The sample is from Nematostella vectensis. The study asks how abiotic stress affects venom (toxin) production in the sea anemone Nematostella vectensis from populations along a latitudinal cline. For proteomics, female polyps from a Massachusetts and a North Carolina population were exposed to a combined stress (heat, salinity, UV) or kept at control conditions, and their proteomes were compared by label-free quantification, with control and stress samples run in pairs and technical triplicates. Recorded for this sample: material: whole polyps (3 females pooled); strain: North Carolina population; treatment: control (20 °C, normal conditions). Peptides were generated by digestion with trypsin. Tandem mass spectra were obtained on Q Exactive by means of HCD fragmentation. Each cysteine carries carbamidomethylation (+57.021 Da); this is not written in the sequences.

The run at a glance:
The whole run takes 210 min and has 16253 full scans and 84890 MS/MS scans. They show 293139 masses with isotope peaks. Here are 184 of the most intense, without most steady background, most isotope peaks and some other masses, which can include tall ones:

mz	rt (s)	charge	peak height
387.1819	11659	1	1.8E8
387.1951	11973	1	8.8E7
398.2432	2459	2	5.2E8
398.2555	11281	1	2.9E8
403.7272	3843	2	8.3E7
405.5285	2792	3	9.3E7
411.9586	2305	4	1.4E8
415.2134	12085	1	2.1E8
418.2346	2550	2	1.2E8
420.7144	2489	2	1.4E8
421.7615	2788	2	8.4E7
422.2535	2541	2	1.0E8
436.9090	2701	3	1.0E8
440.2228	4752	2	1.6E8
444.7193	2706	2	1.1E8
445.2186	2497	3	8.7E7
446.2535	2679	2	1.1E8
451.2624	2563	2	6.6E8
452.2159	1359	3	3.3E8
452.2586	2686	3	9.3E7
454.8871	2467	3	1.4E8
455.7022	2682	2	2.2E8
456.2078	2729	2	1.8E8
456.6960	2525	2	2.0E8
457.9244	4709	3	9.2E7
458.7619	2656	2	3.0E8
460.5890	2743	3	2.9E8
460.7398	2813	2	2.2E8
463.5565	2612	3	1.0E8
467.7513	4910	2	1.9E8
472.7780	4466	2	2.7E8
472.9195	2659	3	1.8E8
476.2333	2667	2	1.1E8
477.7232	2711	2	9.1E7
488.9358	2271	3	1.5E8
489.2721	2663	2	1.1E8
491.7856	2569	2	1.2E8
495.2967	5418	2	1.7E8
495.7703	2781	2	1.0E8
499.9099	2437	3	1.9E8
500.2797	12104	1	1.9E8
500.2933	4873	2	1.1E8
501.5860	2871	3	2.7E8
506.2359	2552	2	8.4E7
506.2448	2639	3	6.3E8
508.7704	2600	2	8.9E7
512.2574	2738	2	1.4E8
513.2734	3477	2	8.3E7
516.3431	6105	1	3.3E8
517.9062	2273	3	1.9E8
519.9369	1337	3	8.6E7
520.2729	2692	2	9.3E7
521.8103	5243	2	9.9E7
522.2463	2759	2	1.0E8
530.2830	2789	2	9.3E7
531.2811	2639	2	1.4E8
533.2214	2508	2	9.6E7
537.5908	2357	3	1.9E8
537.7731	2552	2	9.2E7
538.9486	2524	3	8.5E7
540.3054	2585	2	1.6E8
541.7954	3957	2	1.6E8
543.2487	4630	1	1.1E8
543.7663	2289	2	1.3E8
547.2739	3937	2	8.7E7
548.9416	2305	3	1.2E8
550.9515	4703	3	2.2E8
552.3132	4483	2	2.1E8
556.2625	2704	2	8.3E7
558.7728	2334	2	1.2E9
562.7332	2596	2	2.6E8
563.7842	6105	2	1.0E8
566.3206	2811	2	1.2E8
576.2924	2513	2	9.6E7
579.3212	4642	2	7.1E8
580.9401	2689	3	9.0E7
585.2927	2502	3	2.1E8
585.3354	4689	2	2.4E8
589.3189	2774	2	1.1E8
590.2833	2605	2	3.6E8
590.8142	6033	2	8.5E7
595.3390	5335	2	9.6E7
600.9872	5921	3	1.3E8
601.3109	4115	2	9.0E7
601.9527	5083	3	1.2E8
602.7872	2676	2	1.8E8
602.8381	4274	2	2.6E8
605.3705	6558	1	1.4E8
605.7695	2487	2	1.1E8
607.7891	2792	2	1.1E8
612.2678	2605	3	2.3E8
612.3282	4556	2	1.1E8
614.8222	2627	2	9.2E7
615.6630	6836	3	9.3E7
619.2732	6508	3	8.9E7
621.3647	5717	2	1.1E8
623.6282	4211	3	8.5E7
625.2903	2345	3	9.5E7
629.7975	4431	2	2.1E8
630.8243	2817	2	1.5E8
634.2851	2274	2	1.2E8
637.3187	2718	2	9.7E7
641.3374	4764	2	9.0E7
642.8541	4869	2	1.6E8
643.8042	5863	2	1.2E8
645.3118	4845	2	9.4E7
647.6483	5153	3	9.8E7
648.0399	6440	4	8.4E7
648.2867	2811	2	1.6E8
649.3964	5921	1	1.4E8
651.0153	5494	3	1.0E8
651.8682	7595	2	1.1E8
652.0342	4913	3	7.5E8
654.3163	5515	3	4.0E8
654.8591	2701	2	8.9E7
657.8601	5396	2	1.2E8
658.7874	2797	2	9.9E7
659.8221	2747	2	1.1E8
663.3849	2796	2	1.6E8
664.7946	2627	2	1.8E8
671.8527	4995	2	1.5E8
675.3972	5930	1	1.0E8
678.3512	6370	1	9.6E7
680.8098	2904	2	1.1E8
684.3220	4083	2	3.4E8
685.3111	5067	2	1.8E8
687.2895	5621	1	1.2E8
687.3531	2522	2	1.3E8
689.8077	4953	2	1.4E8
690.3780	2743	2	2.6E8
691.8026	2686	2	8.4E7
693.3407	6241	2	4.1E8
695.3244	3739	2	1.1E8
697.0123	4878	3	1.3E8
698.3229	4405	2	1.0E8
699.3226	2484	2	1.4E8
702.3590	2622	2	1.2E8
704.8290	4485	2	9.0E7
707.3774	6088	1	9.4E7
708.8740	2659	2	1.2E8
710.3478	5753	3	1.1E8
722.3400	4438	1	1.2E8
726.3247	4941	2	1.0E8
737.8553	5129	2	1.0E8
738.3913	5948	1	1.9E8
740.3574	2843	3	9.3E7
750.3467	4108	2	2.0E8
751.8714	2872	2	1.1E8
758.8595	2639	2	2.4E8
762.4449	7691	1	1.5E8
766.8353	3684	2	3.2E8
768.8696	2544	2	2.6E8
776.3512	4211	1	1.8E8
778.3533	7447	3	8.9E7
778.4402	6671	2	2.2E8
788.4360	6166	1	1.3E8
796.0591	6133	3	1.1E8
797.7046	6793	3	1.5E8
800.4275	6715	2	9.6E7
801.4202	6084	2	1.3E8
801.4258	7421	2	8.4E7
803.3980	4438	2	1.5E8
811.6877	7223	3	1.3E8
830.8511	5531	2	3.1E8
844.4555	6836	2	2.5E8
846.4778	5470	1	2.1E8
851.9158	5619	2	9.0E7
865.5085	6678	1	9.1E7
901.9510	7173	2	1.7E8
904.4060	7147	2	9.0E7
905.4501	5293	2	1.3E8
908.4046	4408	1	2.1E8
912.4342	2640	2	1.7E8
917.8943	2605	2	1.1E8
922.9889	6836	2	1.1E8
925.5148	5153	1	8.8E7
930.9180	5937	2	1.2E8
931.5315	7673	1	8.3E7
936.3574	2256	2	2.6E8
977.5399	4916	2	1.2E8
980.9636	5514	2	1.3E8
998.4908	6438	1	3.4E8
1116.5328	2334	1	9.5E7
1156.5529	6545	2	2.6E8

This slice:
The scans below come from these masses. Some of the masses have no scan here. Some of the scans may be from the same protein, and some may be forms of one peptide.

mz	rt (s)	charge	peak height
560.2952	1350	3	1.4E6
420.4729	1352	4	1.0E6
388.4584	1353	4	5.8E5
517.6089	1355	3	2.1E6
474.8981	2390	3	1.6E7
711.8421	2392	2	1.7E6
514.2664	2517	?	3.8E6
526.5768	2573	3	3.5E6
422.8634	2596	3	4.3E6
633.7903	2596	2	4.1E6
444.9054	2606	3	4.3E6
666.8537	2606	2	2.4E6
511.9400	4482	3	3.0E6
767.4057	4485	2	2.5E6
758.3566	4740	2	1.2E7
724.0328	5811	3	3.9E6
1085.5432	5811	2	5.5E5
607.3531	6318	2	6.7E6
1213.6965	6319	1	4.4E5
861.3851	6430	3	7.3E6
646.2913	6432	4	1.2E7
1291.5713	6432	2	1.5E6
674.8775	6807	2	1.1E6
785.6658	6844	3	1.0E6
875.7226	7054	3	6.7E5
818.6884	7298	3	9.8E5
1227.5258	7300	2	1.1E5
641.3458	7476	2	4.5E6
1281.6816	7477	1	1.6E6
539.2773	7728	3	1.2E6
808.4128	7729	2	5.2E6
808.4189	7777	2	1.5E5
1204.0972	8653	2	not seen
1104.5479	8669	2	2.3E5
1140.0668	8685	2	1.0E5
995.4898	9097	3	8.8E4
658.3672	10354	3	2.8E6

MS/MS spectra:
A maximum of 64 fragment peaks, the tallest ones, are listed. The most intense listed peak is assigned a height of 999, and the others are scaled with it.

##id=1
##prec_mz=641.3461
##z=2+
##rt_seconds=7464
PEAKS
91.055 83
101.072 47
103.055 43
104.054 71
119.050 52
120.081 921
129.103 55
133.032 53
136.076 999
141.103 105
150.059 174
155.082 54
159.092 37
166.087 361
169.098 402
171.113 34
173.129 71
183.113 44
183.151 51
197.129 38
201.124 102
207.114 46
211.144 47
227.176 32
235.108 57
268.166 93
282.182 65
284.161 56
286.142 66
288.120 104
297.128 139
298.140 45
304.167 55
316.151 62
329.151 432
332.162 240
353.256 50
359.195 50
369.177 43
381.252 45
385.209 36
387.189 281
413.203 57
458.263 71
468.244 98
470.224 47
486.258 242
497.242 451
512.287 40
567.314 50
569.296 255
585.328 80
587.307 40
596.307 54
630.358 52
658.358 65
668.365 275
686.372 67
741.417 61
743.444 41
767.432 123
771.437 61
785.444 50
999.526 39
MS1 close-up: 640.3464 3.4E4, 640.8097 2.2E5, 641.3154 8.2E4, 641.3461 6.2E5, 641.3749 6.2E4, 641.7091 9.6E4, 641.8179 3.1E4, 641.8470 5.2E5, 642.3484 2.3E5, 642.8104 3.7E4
Assignments:
166.087: y(1) +F
329.151: y(2) +Y
497.242: y(4) +PA
596.307: y(5) +V
201.124: b(2) +VT
316.151: b(3) +D
387.189: b(4) +A
486.258: b(5) +V
585.328: b(6) +V
686.372: b(7) +T
785.444: b(8) +V
183.113: b(2)-18
298.140: b(3)-18
369.177: b(4)-18
468.244: b(5)-18
567.314: b(6)-18
668.365: b(7)-18
767.432: b(8)-18
173.129: a(2)
359.195: a(4)
458.263: a(5)
141.103: internal PA-28
169.098: internal PA
171.113: internal AV
197.129: internal VP
207.114: internal AY-28
235.108: internal AY
268.166: internal VPA
286.142: internal DAV
288.120: internal TDA
332.162: internal PAY
385.209: internal DAVV
120.081: immonium F
136.076: immonium Y
Interpretation: VTDAVVTVPAYF, very high

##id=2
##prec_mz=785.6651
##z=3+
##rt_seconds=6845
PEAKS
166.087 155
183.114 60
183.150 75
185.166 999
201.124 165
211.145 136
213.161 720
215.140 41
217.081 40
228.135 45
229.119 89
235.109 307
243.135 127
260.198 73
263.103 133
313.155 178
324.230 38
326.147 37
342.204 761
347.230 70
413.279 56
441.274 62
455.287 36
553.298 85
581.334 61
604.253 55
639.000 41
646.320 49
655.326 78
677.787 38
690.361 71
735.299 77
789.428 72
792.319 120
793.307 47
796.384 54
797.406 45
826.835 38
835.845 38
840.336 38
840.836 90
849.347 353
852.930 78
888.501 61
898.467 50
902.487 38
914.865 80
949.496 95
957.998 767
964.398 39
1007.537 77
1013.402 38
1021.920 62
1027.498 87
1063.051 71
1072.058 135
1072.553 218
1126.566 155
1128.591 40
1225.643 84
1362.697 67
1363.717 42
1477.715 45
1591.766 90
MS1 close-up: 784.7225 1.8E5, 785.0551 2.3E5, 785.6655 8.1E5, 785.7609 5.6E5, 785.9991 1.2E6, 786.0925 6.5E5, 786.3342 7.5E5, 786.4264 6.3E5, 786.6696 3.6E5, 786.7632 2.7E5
Assignments:
166.087: y(1) +F
313.155: y(2) +F
326.147: b(3) +STH
604.253: b(12)^2+
677.787: b(13)^2+ +F
735.299: b(14)^2+ +D
792.319: b(15)^2+ +N
849.347: b(16)^2+ +N
914.865: b(17)^2+ +M
964.398: b(18)^2+ +V
1021.920: b(19)^2+ +D
840.336: b(16)-18^2+
840.836: b(16)-17^2+
1013.402: b(19)-17^2+
Interpretation: STHGDTHLGGEDFDNNMVDFF, very high

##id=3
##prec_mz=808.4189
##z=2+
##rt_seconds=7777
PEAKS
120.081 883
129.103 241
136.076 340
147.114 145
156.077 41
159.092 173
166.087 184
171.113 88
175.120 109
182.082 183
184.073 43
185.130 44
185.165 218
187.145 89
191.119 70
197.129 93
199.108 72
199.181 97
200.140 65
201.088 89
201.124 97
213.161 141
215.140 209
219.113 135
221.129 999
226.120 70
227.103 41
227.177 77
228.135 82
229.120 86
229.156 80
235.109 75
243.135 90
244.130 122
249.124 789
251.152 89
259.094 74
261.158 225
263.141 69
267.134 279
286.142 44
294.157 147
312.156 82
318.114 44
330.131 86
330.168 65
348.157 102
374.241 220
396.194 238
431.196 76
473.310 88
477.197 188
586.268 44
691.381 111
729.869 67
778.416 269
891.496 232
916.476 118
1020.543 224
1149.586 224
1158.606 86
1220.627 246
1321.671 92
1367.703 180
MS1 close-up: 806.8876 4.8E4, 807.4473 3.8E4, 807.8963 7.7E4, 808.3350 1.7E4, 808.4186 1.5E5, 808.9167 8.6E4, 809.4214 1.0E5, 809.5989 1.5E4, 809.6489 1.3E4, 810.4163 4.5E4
Assignments:
147.114: y(1) +K
261.158: y(2) +N
374.241: y(3) +L
473.310: y(4) +V
691.381: y(6) +SM
778.416: y(7) +S
891.496: y(8) +I
1020.543: y(9) +E
1149.586: y(10) +E
1220.627: y(11) +A
1367.703: y(12) +F
249.124: b(2) +TF
396.194: b(3) +F
129.103: y(1)-18
244.130: y(2)-17
221.129: a(2)
185.165: internal VL-28
191.119: internal FA-28
200.140: internal LN-28
201.088: internal AE
201.124: internal IS
213.161: internal VL
215.140: internal EI-28
219.113: internal FA
228.135: internal LN
243.135: internal EI
259.094: internal EE
312.156: internal EIS-18
330.131: internal AEE
330.168: internal EIS
348.157: internal FAE
477.197: internal FAEE
120.081: immonium F
Interpretation: TFFAEEISSMVLNK, high

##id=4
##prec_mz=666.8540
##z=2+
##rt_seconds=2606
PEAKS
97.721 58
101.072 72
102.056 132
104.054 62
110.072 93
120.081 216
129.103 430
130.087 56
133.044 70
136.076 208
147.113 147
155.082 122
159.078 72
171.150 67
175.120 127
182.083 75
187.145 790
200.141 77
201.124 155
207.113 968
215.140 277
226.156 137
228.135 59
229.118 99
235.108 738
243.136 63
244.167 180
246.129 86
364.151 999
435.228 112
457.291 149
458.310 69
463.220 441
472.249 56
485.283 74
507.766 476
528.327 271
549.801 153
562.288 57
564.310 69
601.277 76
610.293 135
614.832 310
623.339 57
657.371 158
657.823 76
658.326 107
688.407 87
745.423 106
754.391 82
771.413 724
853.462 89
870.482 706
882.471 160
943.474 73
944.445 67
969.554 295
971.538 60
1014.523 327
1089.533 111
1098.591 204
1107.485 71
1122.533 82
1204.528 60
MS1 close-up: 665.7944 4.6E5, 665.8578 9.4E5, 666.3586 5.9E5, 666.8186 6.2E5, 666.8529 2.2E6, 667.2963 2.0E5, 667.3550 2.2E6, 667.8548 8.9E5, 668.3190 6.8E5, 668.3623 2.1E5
Assignments:
147.113: y(1) +K
244.167: y(2) +P
457.291: y(4) +GR
528.327: y(5) +A
657.371: y(6) +E
771.413: y(7) +N
870.482: y(8) +V
969.554: y(9) +V
485.283: y(9)^2+
1098.591: y(10) +E
549.801: y(10)^2+
623.339: y(11)^2+ +F
235.108: b(2) +SF
364.151: b(3) +E
463.220: b(4) +V
562.288: b(5) +V
1089.533: b(10)
129.103: y(1)-18
130.087: y(1)-17
226.156: y(2)-18
754.391: y(7)-17
853.462: y(8)-17
207.113: a(2)
435.228: a(4)
201.124: internal EV-28
229.118: internal EV
102.056: immonium E
120.081: immonium F
Interpretation: SFEVVNEAGRPK, very high

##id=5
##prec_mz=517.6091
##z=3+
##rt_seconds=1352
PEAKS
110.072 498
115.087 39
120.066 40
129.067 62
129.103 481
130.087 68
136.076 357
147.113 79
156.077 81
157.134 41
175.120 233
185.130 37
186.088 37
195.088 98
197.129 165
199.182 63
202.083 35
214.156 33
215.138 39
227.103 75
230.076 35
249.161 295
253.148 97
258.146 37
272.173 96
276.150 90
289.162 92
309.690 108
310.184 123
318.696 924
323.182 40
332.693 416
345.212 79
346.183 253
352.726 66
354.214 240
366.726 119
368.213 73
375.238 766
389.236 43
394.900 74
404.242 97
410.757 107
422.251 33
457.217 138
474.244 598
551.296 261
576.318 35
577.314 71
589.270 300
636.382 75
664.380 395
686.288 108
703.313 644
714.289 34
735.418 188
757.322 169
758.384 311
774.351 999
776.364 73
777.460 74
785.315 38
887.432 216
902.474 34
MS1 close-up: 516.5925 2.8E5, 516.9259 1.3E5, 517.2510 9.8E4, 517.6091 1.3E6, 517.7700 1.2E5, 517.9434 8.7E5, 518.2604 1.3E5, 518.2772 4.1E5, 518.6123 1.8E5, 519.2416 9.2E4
Assignments:
175.120: y(1) +R
289.162: y(2) +N
346.183: y(3) +G
474.244: y(4) +Q
589.270: y(5) +D
703.313: y(6) +N
774.351: y(7) +A
887.432: y(8) +I
195.088: b(2) +HG
323.182: b(3) +K
422.251: b(4) +V
551.296: b(5) +E
276.150: b(5)^2+
664.380: b(6) +I
332.693: b(6)^2+
777.460: b(7) +I
389.236: b(7)^2+
457.217: y(4)-17
686.288: y(6)-17
757.322: y(7)-17
404.242: b(4)-18
636.382: a(6)
157.134: internal IA-28
185.130: internal IA
186.088: internal AN
202.083: internal ND-28
230.076: internal ND
110.072: immonium H
Interpretation: HGKVEIIANDQGNR, very high

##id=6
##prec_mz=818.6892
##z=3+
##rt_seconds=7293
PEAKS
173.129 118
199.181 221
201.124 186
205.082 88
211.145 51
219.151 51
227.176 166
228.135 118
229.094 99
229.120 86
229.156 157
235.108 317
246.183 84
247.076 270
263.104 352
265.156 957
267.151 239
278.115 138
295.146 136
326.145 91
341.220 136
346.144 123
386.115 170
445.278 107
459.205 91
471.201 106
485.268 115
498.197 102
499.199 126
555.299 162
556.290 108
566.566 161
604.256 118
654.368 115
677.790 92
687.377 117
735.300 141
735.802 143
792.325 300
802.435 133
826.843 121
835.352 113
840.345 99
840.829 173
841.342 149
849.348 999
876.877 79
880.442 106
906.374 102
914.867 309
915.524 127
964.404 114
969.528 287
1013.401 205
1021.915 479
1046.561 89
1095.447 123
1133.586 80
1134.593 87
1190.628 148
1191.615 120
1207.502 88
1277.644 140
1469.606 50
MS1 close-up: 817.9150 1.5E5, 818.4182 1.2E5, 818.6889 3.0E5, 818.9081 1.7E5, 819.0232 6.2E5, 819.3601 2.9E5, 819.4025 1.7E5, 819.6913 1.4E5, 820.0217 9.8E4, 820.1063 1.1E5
Compared with scan 2, this peptide measures about 99.07 Da heavier. Recurring here: scan 2's b(12)^2+, b(13)^2+, b(14)^2+, b(15)^2+, b(16)^2+, b(17)^2+, b(18)^2+ and b(19)^2+. Moved by the same mass: that scan's y(1) to 265.156 (y(2) here).
Assignments:
265.156: y(2) +FV
326.145: b(3) +STH
498.197: b(5) +GD
1207.502: b(12)
604.256: b(12)^2+
677.790: b(13)^2+ +F
1469.606: b(14) +D
735.300: b(14)^2+
792.325: b(15)^2+ +N
849.348: b(16)^2+ +N
914.867: b(17)^2+ +M
964.404: b(18)^2+ +V
1021.915: b(19)^2+ +D
1095.447: b(20)^2+ +F
840.345: b(16)-18^2+
840.829: b(16)-17^2+
1013.401: b(19)-17^2+
228.135: internal LGG
229.094: internal NN
235.108: internal DF-28
263.104: internal DF
267.151: internal FF-28
295.146: internal FF
346.144: internal MVD
459.205: internal NNMV
735.802: b(14)^2+ M+1
Interpretation: STHGDTHLGGEDFDNNMVDFFV, very high

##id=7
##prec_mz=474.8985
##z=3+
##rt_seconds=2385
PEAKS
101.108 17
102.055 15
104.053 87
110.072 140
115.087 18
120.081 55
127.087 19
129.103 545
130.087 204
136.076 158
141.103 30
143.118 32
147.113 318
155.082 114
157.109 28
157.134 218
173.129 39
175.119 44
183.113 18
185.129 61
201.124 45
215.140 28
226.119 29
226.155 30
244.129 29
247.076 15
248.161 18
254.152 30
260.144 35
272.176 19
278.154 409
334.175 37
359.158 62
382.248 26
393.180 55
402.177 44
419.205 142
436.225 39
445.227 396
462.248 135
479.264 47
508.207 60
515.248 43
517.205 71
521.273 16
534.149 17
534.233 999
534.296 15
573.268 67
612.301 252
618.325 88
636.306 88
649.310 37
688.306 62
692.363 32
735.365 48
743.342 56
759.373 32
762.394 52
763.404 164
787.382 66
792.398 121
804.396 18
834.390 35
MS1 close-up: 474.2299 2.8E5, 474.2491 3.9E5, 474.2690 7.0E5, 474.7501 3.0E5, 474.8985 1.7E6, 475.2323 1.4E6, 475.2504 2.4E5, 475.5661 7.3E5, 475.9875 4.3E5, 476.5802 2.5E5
Assignments:
147.113: y(1) +K
278.154: y(2) +M
393.180: y(3) +D
508.207: y(4) +D
636.306: y(5) +K
735.365: y(6) +V
792.398: y(7) +G
445.227: y(8)^2+ +P
419.205: b(3) +RFD
534.233: b(4) +D
688.306: b(6) +PG
787.382: b(7) +V
573.268: b(10)^2+ +KDD
129.103: y(1)-18
130.087: y(1)-17
260.144: y(2)-18
436.225: y(8)-18^2+
402.177: b(3)-17
517.205: b(4)-17
127.087: internal PG-28
155.082: internal PG
244.129: internal KD
247.076: internal DM
254.152: internal PGV
359.158: internal KDD
382.248: internal PGVK
612.301: internal PGVKDD
101.108: immonium K
104.053: immonium M
120.081: immonium F
Interpretation: RFDDPGVKDDMK, very high

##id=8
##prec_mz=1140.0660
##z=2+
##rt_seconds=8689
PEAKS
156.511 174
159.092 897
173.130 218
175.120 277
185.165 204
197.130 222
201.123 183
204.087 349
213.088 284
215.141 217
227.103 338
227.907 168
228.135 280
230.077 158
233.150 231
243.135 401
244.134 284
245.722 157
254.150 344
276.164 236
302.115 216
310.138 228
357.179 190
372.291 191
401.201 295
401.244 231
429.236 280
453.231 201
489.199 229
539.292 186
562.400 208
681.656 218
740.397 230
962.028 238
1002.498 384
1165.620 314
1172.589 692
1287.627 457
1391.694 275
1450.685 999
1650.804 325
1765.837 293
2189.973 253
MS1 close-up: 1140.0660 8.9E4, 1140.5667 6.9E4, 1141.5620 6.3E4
Assignments:
175.120: y(1) +R
276.164: y(2) +T
740.397: y(6)
1002.498: y(8) +DF
1172.589: y(10) +GI
1287.627: y(11) +D
1450.685: y(12) +Y
1650.804: y(14) +SL
1765.837: y(15) +D
401.201: b(4)
254.150: b(3)-18
429.236: internal IDSL
Interpretation: ASIEIDSLYDGIDFYTSITR, very high

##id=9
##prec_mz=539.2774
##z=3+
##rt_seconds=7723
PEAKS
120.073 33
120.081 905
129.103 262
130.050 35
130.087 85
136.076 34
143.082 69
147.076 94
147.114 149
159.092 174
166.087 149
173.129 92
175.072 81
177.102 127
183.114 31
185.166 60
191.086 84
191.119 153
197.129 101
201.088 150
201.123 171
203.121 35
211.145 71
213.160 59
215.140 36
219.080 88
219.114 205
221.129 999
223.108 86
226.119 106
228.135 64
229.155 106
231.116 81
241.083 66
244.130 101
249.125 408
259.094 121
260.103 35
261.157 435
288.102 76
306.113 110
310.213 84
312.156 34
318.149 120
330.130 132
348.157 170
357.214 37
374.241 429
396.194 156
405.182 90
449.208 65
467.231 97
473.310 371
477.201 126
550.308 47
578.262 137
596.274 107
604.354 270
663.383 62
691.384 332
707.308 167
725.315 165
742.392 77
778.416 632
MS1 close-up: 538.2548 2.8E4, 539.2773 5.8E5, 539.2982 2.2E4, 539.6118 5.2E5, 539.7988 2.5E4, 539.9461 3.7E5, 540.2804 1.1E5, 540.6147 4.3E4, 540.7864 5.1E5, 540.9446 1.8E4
The same neutral mass as scan 3, in a different charge state. Recurring here: scan 3's b(2), b(3), y(1), y(2), y(3), y(4), y(6) and y(7).
Assignments:
147.114: y(1) +K
261.157: y(2) +N
374.241: y(3) +L
473.310: y(4) +V
604.354: y(5) +M
691.384: y(6) +S
778.416: y(7) +S
249.125: b(2) +TF
396.194: b(3) +F
467.231: b(4) +A
596.274: b(5) +E
725.315: b(6) +E
129.103: y(1)-18
130.087: y(1)-17
244.130: y(2)-17
357.214: y(3)-17
231.116: b(2)-18
578.262: b(5)-18
707.308: b(6)-18
221.129: a(2)
147.076: internal SS-28
173.129: internal IS-28
175.072: internal SS
183.114: internal IS-18
185.166: internal VL-28
191.086: internal SM-28
191.119: internal FA-28
201.088: internal AE
201.123: internal IS
213.160: internal VL
219.080: internal SM
219.114: internal FA
228.135: internal LN
241.083: internal EE-18
259.094: internal EE
288.102: internal SSM-18
306.113: internal SSM
318.149: internal SMV
330.130: internal AEE
348.157: internal FAE
405.182: internal SSMV
477.201: internal FAEE
120.081: immonium F
Interpretation: TFFAEEISSMVLNK, very high

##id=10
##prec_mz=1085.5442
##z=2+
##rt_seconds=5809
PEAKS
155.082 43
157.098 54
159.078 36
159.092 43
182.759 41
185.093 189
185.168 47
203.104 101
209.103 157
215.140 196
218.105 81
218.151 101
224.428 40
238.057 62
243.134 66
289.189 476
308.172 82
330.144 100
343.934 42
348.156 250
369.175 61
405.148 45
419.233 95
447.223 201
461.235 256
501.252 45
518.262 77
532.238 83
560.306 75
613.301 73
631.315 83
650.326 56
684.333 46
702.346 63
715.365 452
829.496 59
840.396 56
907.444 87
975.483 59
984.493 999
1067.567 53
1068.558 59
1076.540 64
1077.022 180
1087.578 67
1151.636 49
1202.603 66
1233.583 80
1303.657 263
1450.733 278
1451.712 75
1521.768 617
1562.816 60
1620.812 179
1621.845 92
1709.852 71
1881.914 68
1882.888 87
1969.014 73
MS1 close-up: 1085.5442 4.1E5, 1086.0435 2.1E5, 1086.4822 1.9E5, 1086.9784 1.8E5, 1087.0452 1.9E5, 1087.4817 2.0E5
Assignments:
218.151: y(2) +AK
289.189: y(3) +A
461.235: y(5) +GD
560.306: y(6) +V
829.496: y(8) +RL
1087.578: y(10) +EE
1202.603: y(11) +D
1303.657: y(12) +T
1450.733: y(13) +F
1521.768: y(14) +A
1620.812: y(15) +V
984.493: y(18)^2+ +PSY
203.104: b(2) +TT
1709.852: b(15)
1881.914: b(17) +GD
975.483: y(18)-18^2+
185.093: b(2)-18
369.175: b(4)-18
532.238: b(5)-18
631.315: b(6)-18
702.346: b(7)-18
1076.540: precursor-18^2+
1077.022: precursor-17^2+
157.098: internal VG
330.144: internal PSY-18
348.156: internal PSY
419.233: internal VAFT
447.223: internal PSYV
518.262: internal PSYVA
Interpretation: TTPSYVAFTDEERLVGDAAK, very high

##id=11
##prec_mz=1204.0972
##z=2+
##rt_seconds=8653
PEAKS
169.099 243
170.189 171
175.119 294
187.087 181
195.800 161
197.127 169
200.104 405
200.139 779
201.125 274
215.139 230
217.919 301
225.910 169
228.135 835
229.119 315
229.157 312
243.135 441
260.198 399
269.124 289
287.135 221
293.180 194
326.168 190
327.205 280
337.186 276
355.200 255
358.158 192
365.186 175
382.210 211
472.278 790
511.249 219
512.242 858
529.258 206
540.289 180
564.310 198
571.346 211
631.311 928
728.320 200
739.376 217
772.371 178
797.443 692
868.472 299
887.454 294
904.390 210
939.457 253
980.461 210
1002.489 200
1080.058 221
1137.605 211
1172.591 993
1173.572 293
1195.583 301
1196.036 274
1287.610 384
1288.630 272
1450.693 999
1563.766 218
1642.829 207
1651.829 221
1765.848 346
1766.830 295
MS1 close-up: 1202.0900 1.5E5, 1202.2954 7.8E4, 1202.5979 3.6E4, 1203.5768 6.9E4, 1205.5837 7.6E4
Relative to scan 8, the neutral mass is about 128.06 Da heavier. Shared peaks include that scan's y(1), y(8), y(10), y(11), y(12) and y(15). Shifted by that mass: scan 8's b(4) to 529.258 (b(5) here).
Assignments:
175.119: y(1) +R
887.454: y(7)
1002.489: y(8) +D
1172.591: y(10) +GI
1287.610: y(11) +D
1450.693: y(12) +Y
1563.766: y(13) +L
1765.848: y(15) +DS
200.104: b(2) +QA
287.135: b(3) +S
529.258: b(5) +IE
269.124: b(3)-18
382.210: b(4)-18
511.249: b(5)-18
512.242: b(5)-17
739.376: b(7)-18
1195.583: precursor-17^2+
Interpretation: QASIEIDSLYDGIDFYTSITR, very high

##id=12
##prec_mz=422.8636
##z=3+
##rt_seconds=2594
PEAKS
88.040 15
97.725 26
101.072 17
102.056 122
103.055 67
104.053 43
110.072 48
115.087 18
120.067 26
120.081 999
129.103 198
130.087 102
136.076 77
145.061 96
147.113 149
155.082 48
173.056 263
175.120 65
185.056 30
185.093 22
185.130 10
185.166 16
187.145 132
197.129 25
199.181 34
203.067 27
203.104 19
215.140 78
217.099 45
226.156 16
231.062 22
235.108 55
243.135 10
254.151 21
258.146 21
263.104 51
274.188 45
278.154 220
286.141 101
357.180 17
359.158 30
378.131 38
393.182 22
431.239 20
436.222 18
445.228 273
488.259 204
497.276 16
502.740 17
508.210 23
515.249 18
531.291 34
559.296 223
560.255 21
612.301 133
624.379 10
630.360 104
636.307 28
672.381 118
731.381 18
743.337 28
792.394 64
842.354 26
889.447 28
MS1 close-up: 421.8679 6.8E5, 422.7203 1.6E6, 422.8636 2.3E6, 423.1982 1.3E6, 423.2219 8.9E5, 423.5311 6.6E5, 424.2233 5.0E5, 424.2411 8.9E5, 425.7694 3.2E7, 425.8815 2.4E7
Against scan 7, this peptide measures about 156.10 Da lighter. Shared peaks include scan 7's y(1), y(2), y(3), y(4), y(5), y(7) and y(8)^2+. Moved by the same mass: scan 7's b(3) to 263.104 (b(2) here), b(4) to 378.131 (b(3) here).
Assignments:
147.113: y(1) +K
278.154: y(2) +M
393.182: y(3) +D
508.210: y(4) +D
636.307: y(5) +K
792.394: y(7) +GV
889.447: y(8) +P
445.228: y(8)^2+
502.740: y(9)^2+ +D
560.255: y(10)^2+ +D
263.104: b(2) +FD
378.131: b(3) +D
129.103: y(1)-18
130.087: y(1)-17
436.222: y(8)-18^2+
235.108: a(2)
155.082: internal PG
203.067: internal DD-28
231.062: internal DD
254.151: internal PGV
359.158: internal KDD
497.276: internal PGVKD
612.301: internal PGVKDD
88.040: immonium D
104.053: immonium M
120.081: immonium F
Interpretation: FDDPGVKDDMK, very high

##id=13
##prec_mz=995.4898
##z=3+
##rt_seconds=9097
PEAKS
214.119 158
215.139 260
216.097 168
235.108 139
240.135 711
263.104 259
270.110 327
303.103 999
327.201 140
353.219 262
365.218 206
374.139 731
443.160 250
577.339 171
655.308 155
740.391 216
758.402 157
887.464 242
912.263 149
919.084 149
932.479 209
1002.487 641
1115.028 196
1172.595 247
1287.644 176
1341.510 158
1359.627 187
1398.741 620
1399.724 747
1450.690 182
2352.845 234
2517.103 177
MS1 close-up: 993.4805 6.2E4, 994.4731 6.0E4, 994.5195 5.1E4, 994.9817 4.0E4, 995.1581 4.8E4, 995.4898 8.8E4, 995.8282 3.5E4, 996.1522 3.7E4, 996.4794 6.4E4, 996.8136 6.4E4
Assignments:
577.339: y(5)
740.391: y(6) +Y
887.464: y(7) +F
1002.487: y(8) +D
1172.595: y(10) +GI
1287.644: y(11) +D
1450.690: y(12) +Y
215.139: b(2) +TL
Interpretation: TLSSSTQASIEIDSLYDGIDFYTSITR with an M+1 precursor, moderate; or TLSSSTQ(+0.98)ASIEIDSLYDGIDFYTSITR, very low

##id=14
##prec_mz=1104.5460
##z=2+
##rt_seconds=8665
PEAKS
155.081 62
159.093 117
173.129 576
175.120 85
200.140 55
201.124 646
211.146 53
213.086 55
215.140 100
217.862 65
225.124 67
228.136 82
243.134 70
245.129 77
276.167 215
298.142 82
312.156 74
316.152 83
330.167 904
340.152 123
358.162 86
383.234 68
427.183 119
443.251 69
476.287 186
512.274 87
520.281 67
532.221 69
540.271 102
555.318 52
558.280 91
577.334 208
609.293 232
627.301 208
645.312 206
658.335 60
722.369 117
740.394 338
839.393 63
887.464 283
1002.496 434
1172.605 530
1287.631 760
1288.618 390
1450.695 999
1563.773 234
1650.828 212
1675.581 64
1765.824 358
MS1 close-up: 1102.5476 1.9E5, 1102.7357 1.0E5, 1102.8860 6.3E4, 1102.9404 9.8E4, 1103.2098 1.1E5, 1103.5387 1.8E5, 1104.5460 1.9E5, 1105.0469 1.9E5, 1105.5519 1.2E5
Against scan 8, this peptide measures about 71.04 Da lighter. The peaks in common include scan 8's y(2), y(6), y(8), y(10), y(11), y(12), y(14) and y(15). Moved by the same mass: scan 8's b(4) to 330.167 (b(3) here).
Assignments:
175.120: y(1) +R
276.167: y(2) +T
476.287: y(4) +SI
577.334: y(5) +T
740.394: y(6) +Y
887.464: y(7) +F
1002.496: y(8) +D
1172.605: y(10) +GI
1287.631: y(11) +D
1450.695: y(12) +Y
1563.773: y(13) +L
1650.828: y(14) +S
1765.824: y(15) +D
201.124: b(2) +SI
330.167: b(3) +E
443.251: b(4) +I
558.280: b(5) +D
645.312: b(6) +S
312.156: b(3)-18
540.271: b(5)-18
627.301: b(6)-18
173.129: a(2)
215.140: internal IT
225.124: internal IE-18
243.134: internal IE
298.142: internal IDS-18
316.152: internal IDS
340.152: internal EID-18
358.162: internal EID
Interpretation: SIEIDSLYDGIDFYTSITR, very high

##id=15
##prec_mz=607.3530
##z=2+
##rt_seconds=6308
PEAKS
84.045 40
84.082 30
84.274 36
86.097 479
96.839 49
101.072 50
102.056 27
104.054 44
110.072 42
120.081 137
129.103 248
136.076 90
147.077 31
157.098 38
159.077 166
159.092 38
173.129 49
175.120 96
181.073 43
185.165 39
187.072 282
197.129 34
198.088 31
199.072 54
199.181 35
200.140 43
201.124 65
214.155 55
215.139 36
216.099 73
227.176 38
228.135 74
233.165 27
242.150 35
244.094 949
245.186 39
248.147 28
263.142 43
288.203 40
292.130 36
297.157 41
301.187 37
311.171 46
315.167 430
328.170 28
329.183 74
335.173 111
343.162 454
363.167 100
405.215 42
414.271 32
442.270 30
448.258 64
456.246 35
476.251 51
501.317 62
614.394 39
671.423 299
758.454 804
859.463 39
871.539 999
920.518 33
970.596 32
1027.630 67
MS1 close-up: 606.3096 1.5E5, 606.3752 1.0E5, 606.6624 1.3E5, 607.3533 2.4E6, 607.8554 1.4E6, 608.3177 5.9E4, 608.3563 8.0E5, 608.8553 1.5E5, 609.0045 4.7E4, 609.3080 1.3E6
Assignments:
175.120: y(1) +R
288.203: y(2) +L
501.317: y(4) +NV
614.394: y(5) +L
671.423: y(6) +G
758.454: y(7) +S
871.539: y(8) +I
1027.630: y(10) +GV
187.072: b(2) +DA
244.094: b(3) +G
343.162: b(4) +V
456.246: b(5) +I
159.077: a(2)
216.099: a(3)
315.167: a(4)
129.103: internal GV-28
157.098: internal GV
173.129: internal IS-28
200.140: internal LN-28
201.124: internal IS
228.135: internal LN
86.097: immonium L/I
Interpretation: DAGVISGLNVLR, very high

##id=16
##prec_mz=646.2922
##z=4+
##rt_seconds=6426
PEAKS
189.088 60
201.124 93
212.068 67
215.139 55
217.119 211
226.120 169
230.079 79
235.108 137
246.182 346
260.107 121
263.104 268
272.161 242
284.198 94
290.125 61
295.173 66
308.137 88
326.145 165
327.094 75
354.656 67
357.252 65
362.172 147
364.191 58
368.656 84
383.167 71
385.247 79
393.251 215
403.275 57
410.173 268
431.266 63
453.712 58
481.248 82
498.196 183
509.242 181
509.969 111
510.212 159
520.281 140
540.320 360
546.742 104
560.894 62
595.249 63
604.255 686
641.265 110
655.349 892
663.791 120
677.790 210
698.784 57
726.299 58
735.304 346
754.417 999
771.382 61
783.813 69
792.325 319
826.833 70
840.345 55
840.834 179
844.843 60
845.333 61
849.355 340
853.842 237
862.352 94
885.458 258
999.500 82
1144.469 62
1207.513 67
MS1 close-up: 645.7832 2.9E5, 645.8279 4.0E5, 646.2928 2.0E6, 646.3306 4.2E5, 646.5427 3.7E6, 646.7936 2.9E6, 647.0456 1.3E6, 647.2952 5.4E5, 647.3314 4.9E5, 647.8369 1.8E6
Against scan 6, the neutral mass is about 128.09 Da heavier. Shared peaks include that scan's b(3), b(5), b(12), b(12)^2+, b(13)^2+, b(14)^2+, b(15)^2+ and b(16)^2+. Shifted by that mass: that scan's y(2) to 393.251 (y(3) here).
Assignments:
246.182: y(2) +VK
393.251: y(3) +F
540.320: y(4) +F
655.349: y(5) +D
754.417: y(6) +V
885.458: y(7) +M
999.500: y(8) +N
189.088: b(2) +ST
326.145: b(3) +H
383.167: b(4) +G
498.196: b(5) +D
368.656: b(7)^2+ +TH
453.712: b(9)^2+ +LG
546.742: b(11)^2+ +GE
1207.513: b(12) +D
604.255: b(12)^2+
677.790: b(13)^2+ +F
735.304: b(14)^2+ +D
792.325: b(15)^2+ +N
849.355: b(16)^2+ +N
308.137: b(3)-18
595.249: b(12)-18^2+
726.299: b(14)-18^2+
783.813: b(15)-17^2+
840.345: b(16)-18^2+
840.834: b(16)-17^2+
230.079: internal DN
235.108: internal DF-28
263.104: internal DF
362.172: internal VDF
410.173: internal DFF
509.242: internal VDFF
Interpretation: STHGDTHLGGEDFDNNMVDFFVK, very high

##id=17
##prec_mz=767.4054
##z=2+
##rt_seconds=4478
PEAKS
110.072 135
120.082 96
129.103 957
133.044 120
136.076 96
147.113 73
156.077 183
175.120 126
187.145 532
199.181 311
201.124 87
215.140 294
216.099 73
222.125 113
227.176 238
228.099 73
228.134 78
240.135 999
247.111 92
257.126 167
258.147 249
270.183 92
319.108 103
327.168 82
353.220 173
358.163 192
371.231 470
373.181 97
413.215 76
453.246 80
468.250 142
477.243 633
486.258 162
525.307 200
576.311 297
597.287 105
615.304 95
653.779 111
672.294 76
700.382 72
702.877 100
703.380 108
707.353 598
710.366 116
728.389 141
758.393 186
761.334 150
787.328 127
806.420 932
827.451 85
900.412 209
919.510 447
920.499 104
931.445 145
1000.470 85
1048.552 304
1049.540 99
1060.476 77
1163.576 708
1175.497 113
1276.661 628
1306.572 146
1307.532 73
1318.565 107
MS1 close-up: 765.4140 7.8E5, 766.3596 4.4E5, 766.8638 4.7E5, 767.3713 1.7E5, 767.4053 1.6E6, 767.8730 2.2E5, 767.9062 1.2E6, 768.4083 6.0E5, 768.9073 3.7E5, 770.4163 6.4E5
Assignments:
175.120: y(1) +R
477.243: y(5)
576.311: y(6) +V
707.353: y(7) +M
806.420: y(8) +V
919.510: y(9) +I
1048.552: y(10) +E
1163.576: y(11) +D
1276.661: y(12) +I
702.877: y(13)^2+ +K
258.147: b(2) +EK
371.231: b(3) +I
486.258: b(4) +D
615.304: b(5) +E
728.389: b(6) +I
827.451: b(7) +V
240.135: b(2)-18
353.220: b(3)-18
468.250: b(4)-18
597.287: b(5)-18
710.366: b(6)-18
758.393: precursor-18^2+
358.163: internal IDE
703.380: y(13)^2+ M+1
Interpretation: EKIDEIVMVGGSTR, very high

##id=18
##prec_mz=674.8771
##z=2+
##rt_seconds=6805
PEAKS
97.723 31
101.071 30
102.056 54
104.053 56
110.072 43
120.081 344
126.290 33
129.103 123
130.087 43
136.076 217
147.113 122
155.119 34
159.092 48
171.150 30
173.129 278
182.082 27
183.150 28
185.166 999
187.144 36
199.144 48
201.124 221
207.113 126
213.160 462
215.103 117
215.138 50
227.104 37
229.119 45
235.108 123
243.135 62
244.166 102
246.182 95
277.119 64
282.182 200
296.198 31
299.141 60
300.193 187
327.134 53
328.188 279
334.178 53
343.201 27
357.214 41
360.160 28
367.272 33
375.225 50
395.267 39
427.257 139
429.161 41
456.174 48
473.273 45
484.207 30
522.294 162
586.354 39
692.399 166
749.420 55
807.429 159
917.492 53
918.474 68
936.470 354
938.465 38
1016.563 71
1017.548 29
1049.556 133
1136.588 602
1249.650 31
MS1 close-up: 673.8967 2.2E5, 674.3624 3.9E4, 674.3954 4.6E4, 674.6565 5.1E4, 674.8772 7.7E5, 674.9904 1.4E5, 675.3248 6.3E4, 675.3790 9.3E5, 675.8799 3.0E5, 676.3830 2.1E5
Assignments:
147.113: y(1) +K
246.182: y(2) +V
375.225: y(3) +E
522.294: y(4) +F
692.399: y(6) +GI
807.429: y(7) +D
936.470: y(8) +E
1049.556: y(9) +I
1136.588: y(10) +S
213.160: b(2) +VL
300.193: b(3) +S
129.103: y(1)-18
130.087: y(1)-17
357.214: y(3)-18
282.182: b(3)-18
395.267: b(4)-18
185.166: a(2)
173.129: internal LS-28
201.124: internal LS
215.138: internal IE-28
229.119: internal EV
243.135: internal IE
277.119: internal FE
102.056: immonium E
120.081: immonium F
Interpretation: VLSIEDGIFEVK, very high

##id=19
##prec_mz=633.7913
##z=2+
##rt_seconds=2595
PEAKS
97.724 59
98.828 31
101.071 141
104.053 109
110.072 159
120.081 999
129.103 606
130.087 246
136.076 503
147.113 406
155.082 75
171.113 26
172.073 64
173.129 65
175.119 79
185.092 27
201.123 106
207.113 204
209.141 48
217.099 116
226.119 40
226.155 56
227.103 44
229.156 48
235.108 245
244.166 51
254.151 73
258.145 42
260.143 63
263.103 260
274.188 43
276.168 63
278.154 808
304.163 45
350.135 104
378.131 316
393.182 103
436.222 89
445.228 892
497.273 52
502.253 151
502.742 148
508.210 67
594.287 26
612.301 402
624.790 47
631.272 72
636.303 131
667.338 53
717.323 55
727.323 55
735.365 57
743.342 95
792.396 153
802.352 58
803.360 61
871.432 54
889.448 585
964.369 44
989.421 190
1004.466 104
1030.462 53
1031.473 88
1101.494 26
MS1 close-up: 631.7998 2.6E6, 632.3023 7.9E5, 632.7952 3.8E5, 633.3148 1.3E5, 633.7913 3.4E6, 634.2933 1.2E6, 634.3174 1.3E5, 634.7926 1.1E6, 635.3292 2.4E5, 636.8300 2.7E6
The same neutral mass as scan 12, at another charge and at about the same time. The peaks in common include that scan's y(2), y(3), y(4), y(5), y(7), y(8), y(8)^2+ and y(9)^2+.
Assignments:
147.113: y(1) +K
278.154: y(2) +M
393.182: y(3) +D
508.210: y(4) +D
636.303: y(5) +K
792.396: y(7) +GV
889.448: y(8) +P
445.228: y(8)^2+
1004.466: y(9) +D
502.742: y(9)^2+
263.103: b(2) +FD
378.131: b(3) +D
631.272: b(6) +PGV
989.421: b(9) +KDD
129.103: y(1)-18
130.087: y(1)-17
260.143: y(2)-18
871.432: y(8)-18
436.222: y(8)-18^2+
1101.494: y(10)-18
235.108: a(2)
350.135: a(3)
624.790: precursor-18^2+
155.082: internal PG
254.151: internal PGV
497.273: internal PGVKD
612.301: internal PGVKDD
104.053: immonium M
120.081: immonium F
Interpretation: FDDPGVKDDMK, very high

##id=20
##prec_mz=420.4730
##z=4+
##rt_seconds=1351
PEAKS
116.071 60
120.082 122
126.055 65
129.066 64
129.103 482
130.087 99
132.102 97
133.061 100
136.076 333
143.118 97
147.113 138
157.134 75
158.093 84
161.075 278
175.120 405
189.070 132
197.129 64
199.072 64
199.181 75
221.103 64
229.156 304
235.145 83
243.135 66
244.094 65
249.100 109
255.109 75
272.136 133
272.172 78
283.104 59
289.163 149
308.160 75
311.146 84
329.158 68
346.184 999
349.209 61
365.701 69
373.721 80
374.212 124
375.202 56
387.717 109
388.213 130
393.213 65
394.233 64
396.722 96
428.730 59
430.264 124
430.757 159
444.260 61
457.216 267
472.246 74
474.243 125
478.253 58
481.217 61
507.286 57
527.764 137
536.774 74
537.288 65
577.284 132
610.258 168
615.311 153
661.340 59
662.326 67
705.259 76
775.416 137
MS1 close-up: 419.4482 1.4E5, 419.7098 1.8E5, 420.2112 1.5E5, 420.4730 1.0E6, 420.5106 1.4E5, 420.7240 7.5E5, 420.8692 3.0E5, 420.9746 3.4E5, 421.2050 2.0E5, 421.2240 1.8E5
Relative to scan 5, this peptide measures about 128.06 Da heavier. Recurring here: scan 5's y(1), y(2), y(3) and y(4). Shifted by that mass, divided by the ion's charge: scan 5's b(6)^2+ to 396.722 (b(7)^2+ here).
Assignments:
175.120: y(1) +R
289.163: y(2) +N
346.184: y(3) +G
474.243: y(4) +Q
396.722: b(7)^2+
158.093: y(1)-17
272.136: y(2)-17
329.158: y(3)-17
457.216: y(4)-17
249.100: b(2)-17
661.340: b(6)-18
662.326: b(6)-17
775.416: b(7)-17
387.717: b(7)-18^2+
388.213: b(7)-17^2+
444.260: b(8)-18^2+
537.288: b(10)-17^2+
Interpretation: QHGKVEIIANDQGNR, high

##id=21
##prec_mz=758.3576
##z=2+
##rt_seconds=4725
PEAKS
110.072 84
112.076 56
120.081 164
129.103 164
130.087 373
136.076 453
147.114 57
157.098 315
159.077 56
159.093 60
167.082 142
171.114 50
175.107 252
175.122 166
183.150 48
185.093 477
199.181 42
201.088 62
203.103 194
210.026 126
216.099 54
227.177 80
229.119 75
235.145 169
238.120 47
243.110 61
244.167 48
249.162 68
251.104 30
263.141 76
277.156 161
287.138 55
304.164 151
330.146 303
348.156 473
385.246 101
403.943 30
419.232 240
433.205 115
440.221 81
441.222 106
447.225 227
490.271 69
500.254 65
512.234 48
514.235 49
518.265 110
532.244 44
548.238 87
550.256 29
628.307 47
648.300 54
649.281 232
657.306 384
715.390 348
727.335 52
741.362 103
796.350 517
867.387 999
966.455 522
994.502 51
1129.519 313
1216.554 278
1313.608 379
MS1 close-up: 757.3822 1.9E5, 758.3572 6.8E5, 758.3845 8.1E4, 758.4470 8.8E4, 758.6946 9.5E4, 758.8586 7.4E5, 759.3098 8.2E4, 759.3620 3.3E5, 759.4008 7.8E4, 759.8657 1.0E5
Compared with scan 10, the neutral mass is about 654.37 Da lighter. Shared peaks include that scan's b(2). Shifted by that mass: scan 10's y(8) to 175.122 (y(1) here), y(10) to 433.205 (y(3) here), y(11) to 548.238 (y(4) here), y(12) to 649.281 (y(5) here), y(13) to 796.350 (y(6) here).
Assignments:
175.122: y(1) +R
304.164: y(2) +E
433.205: y(3) +E
548.238: y(4) +D
649.281: y(5) +T
796.350: y(6) +F
867.387: y(7) +A
966.455: y(8) +V
1129.519: y(9) +Y
1216.554: y(10) +S
1313.608: y(11) +P
657.306: y(11)^2+
203.103: b(2) +TT
550.256: b(5) +PSY
287.138: y(2)-17
648.300: y(11)-18^2+
185.093: b(2)-18
532.244: b(5)-18
175.107: a(2)
171.114: internal VA
235.145: internal YV-28
251.104: internal SY
263.141: internal YV
330.146: internal PSY-18
348.156: internal PSY
419.232: internal VAFT
447.225: internal PSYV
518.265: internal PSYVA
120.081: immonium F
136.076: immonium Y
Interpretation: TTPSYVAFTDEER, very high

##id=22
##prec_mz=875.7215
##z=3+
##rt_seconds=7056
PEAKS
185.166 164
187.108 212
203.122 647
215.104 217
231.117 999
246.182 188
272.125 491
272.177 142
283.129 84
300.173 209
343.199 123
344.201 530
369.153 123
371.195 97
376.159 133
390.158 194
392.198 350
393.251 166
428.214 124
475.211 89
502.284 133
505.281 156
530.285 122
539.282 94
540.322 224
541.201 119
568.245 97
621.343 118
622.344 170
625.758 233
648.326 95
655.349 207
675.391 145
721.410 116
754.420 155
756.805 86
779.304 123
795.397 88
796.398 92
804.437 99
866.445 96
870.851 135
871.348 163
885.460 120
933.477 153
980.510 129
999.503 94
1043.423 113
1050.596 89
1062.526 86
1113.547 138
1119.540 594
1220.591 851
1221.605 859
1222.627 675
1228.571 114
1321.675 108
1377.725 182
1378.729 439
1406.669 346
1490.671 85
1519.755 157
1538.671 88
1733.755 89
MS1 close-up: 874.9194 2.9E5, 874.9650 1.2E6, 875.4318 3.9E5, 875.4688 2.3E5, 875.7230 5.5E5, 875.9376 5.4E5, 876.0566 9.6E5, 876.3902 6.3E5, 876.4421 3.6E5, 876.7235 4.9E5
Against scan 16, this peptide measures about 43.00 Da heavier. Recurring here: scan 16's y(2), y(3), y(4), y(5), y(6), y(7) and y(8). Moved by the same mass, divided by the ion's charge: that scan's b(3) to 369.153, b(5) to 541.201, b(7)^2+ to 390.158, b(9)^2+ to 475.211, b(11)^2+ to 568.245.
Assignments:
246.182: y(2) +VK
393.251: y(3) +F
540.322: y(4) +F
655.349: y(5) +D
754.420: y(6) +V
885.460: y(7) +M
999.503: y(8) +N
1113.547: y(9) +N
1228.571: y(10) +D
1490.671: y(12) +DF
1733.755: y(15) +GGE
369.153: b(3) +(+43.01)-STH
541.201: b(5) +GD
779.304: b(7) +TH
390.158: b(7)^2+
475.211: b(9)^2+ +LG
568.245: b(11)^2+ +GE
625.758: b(12)^2+ +D
756.805: b(14)^2+ +FD
870.851: b(16)^2+ +NN
1043.423: b(19)^2+ +MVD
871.348: b(16)^2+ M+1
Interpretation: (+43.01)-STHGDTHLGGEDFDNNMVDFFVK, moderate

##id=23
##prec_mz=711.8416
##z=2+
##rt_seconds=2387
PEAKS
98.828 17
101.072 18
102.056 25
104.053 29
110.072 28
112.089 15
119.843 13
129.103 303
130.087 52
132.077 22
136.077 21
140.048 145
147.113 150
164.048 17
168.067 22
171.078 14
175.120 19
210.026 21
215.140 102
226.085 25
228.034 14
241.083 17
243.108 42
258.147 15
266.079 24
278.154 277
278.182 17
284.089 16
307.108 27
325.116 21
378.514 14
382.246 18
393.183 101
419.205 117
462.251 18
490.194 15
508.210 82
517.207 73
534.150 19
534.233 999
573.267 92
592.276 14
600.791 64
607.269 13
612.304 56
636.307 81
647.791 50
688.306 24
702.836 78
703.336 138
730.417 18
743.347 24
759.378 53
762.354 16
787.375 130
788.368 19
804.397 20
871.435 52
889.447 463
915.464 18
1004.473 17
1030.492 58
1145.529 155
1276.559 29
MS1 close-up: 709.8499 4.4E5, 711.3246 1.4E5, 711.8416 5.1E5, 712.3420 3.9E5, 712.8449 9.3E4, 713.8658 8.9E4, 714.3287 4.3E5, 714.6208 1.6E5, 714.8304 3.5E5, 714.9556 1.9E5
The same neutral mass as scan 7, at another charge and at about the same time. The peaks in common include scan 7's b(6), b(7), b(10)^2+, y(1), y(2), y(3), y(4) and y(5).
Assignments:
147.113: y(1) +K
278.154: y(2) +M
393.183: y(3) +D
508.210: y(4) +D
636.307: y(5) +K
889.447: y(8) +PGV
1004.473: y(9) +D
419.205: b(3) +RFD
534.233: b(4) +D
688.306: b(6) +PG
787.375: b(7) +V
915.464: b(8) +K
1030.492: b(9) +D
1145.529: b(10) +D
573.267: b(10)^2+
1276.559: b(11) +M
129.103: y(1)-18
130.087: y(1)-17
490.194: y(4)-18
871.435: y(8)-18
517.207: b(4)-17
759.378: a(7)
702.836: precursor-18^2+
382.246: internal PGVK
612.304: internal PGVKDD
104.053: immonium M
112.089: immonium R-17
Interpretation: RFDDPGVKDDMK, very high

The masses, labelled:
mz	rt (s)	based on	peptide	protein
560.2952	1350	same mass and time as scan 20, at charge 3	QHGKVEIIANDQGNR	Heat shock protein 70 (A7T144)
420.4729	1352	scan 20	QHGKVEIIANDQGNR	Heat shock protein 70 (A7T144)
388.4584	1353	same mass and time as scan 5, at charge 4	HGKVEIIANDQGNR	Heat shock protein 70 (A7T144)
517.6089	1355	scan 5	HGKVEIIANDQGNR	Heat shock protein 70 (A7T144)
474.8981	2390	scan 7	RFDDPGVKDDMK	Heat shock protein 70 (A7T144)
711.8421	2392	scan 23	RFDDPGVKDDMK	Heat shock protein 70 (A7T144)
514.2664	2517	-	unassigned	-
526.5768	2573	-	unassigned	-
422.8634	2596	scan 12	FDDPGVKDDMK	Heat shock protein 70 (A7T144)
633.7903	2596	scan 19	FDDPGVKDDMK	Heat shock protein 70 (A7T144)
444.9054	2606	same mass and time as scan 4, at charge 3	SFEVVNEAGRPK	Heat shock protein 70 (A7T144)
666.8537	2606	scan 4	SFEVVNEAGRPK	Heat shock protein 70 (A7T144)
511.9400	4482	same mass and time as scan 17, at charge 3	EKIDEIVMVGGSTR	Heat shock protein 70 (A7T144)
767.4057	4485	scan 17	EKIDEIVMVGGSTR	Heat shock protein 70 (A7T144)
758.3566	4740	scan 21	TTPSYVAFTDEER	Heat shock protein 70 (A7T144)
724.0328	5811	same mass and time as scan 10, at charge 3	TTPSYVAFTDEERLVGDAAK	Heat shock protein 70 (A7T144)
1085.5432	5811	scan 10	TTPSYVAFTDEERLVGDAAK	Heat shock protein 70 (A7T144)
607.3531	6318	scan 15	DAGVISGLNVLR	Heat shock protein 70 (A7T144)
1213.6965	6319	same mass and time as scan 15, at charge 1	DAGVISGLNVLR	Heat shock protein 70 (A7T144)
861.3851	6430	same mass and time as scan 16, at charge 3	STHGDTHLGGEDFDNNMVDFFVK	Heat shock protein 70 (A7T144)
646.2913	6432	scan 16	STHGDTHLGGEDFDNNMVDFFVK	Heat shock protein 70 (A7T144)
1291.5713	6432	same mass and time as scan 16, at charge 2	STHGDTHLGGEDFDNNMVDFFVK	Heat shock protein 70 (A7T144)
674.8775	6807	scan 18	VLSIEDGIFEVK	Heat shock protein 70 (A7T144)
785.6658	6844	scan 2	STHGDTHLGGEDFDNNMVDFF	Heat shock protein 70 (A7T144)
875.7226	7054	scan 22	(+43.01)-STHGDTHLGGEDFDNNMVDFFVK (uncertain)	Heat shock protein 70 (A7T144), if the peptide is right
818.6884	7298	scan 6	STHGDTHLGGEDFDNNMVDFFV	Heat shock protein 70 (A7T144)
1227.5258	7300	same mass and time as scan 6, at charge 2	STHGDTHLGGEDFDNNMVDFFV	Heat shock protein 70 (A7T144)
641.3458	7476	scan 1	VTDAVVTVPAYF	Heat shock protein 70 (A7T144)
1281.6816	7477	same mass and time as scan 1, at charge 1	VTDAVVTVPAYF	Heat shock protein 70 (A7T144)
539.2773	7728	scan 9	TFFAEEISSMVLNK	Heat shock protein 70 (A7T144)
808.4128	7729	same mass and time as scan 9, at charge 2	TFFAEEISSMVLNK	Heat shock protein 70 (A7T144)
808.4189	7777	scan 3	TFFAEEISSMVLNK	Heat shock protein 70 (A7T144)
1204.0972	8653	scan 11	QASIEIDSLYDGIDFYTSITR	Heat shock protein 70 (A7T144)
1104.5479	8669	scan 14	SIEIDSLYDGIDFYTSITR	Heat shock protein 70 (A7T144)
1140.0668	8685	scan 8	ASIEIDSLYDGIDFYTSITR	Heat shock protein 70 (A7T144)
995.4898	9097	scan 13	TLSSSTQASIEIDSLYDGIDFYTSITR with an M+1 precursor (uncertain)	Heat shock protein 70 (A7T144)
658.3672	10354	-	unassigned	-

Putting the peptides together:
- Scans 1, 2, 3, 4, 5, 6, 7, 8, 9, 10, 11, 12, 13, 14, 15, 16, 17, 18, 19, 20, 21 and 23: 19 peptides of Heat shock protein 70 (NEMVEDRAFT_v1g195315, A7T144). These scans cover residues 22-56, 77-88, 91-102, 113-126, 139-150, 160-171, 209-243, 273-299 and 330-343 of its 653 residues. Scan 22 may belong here too.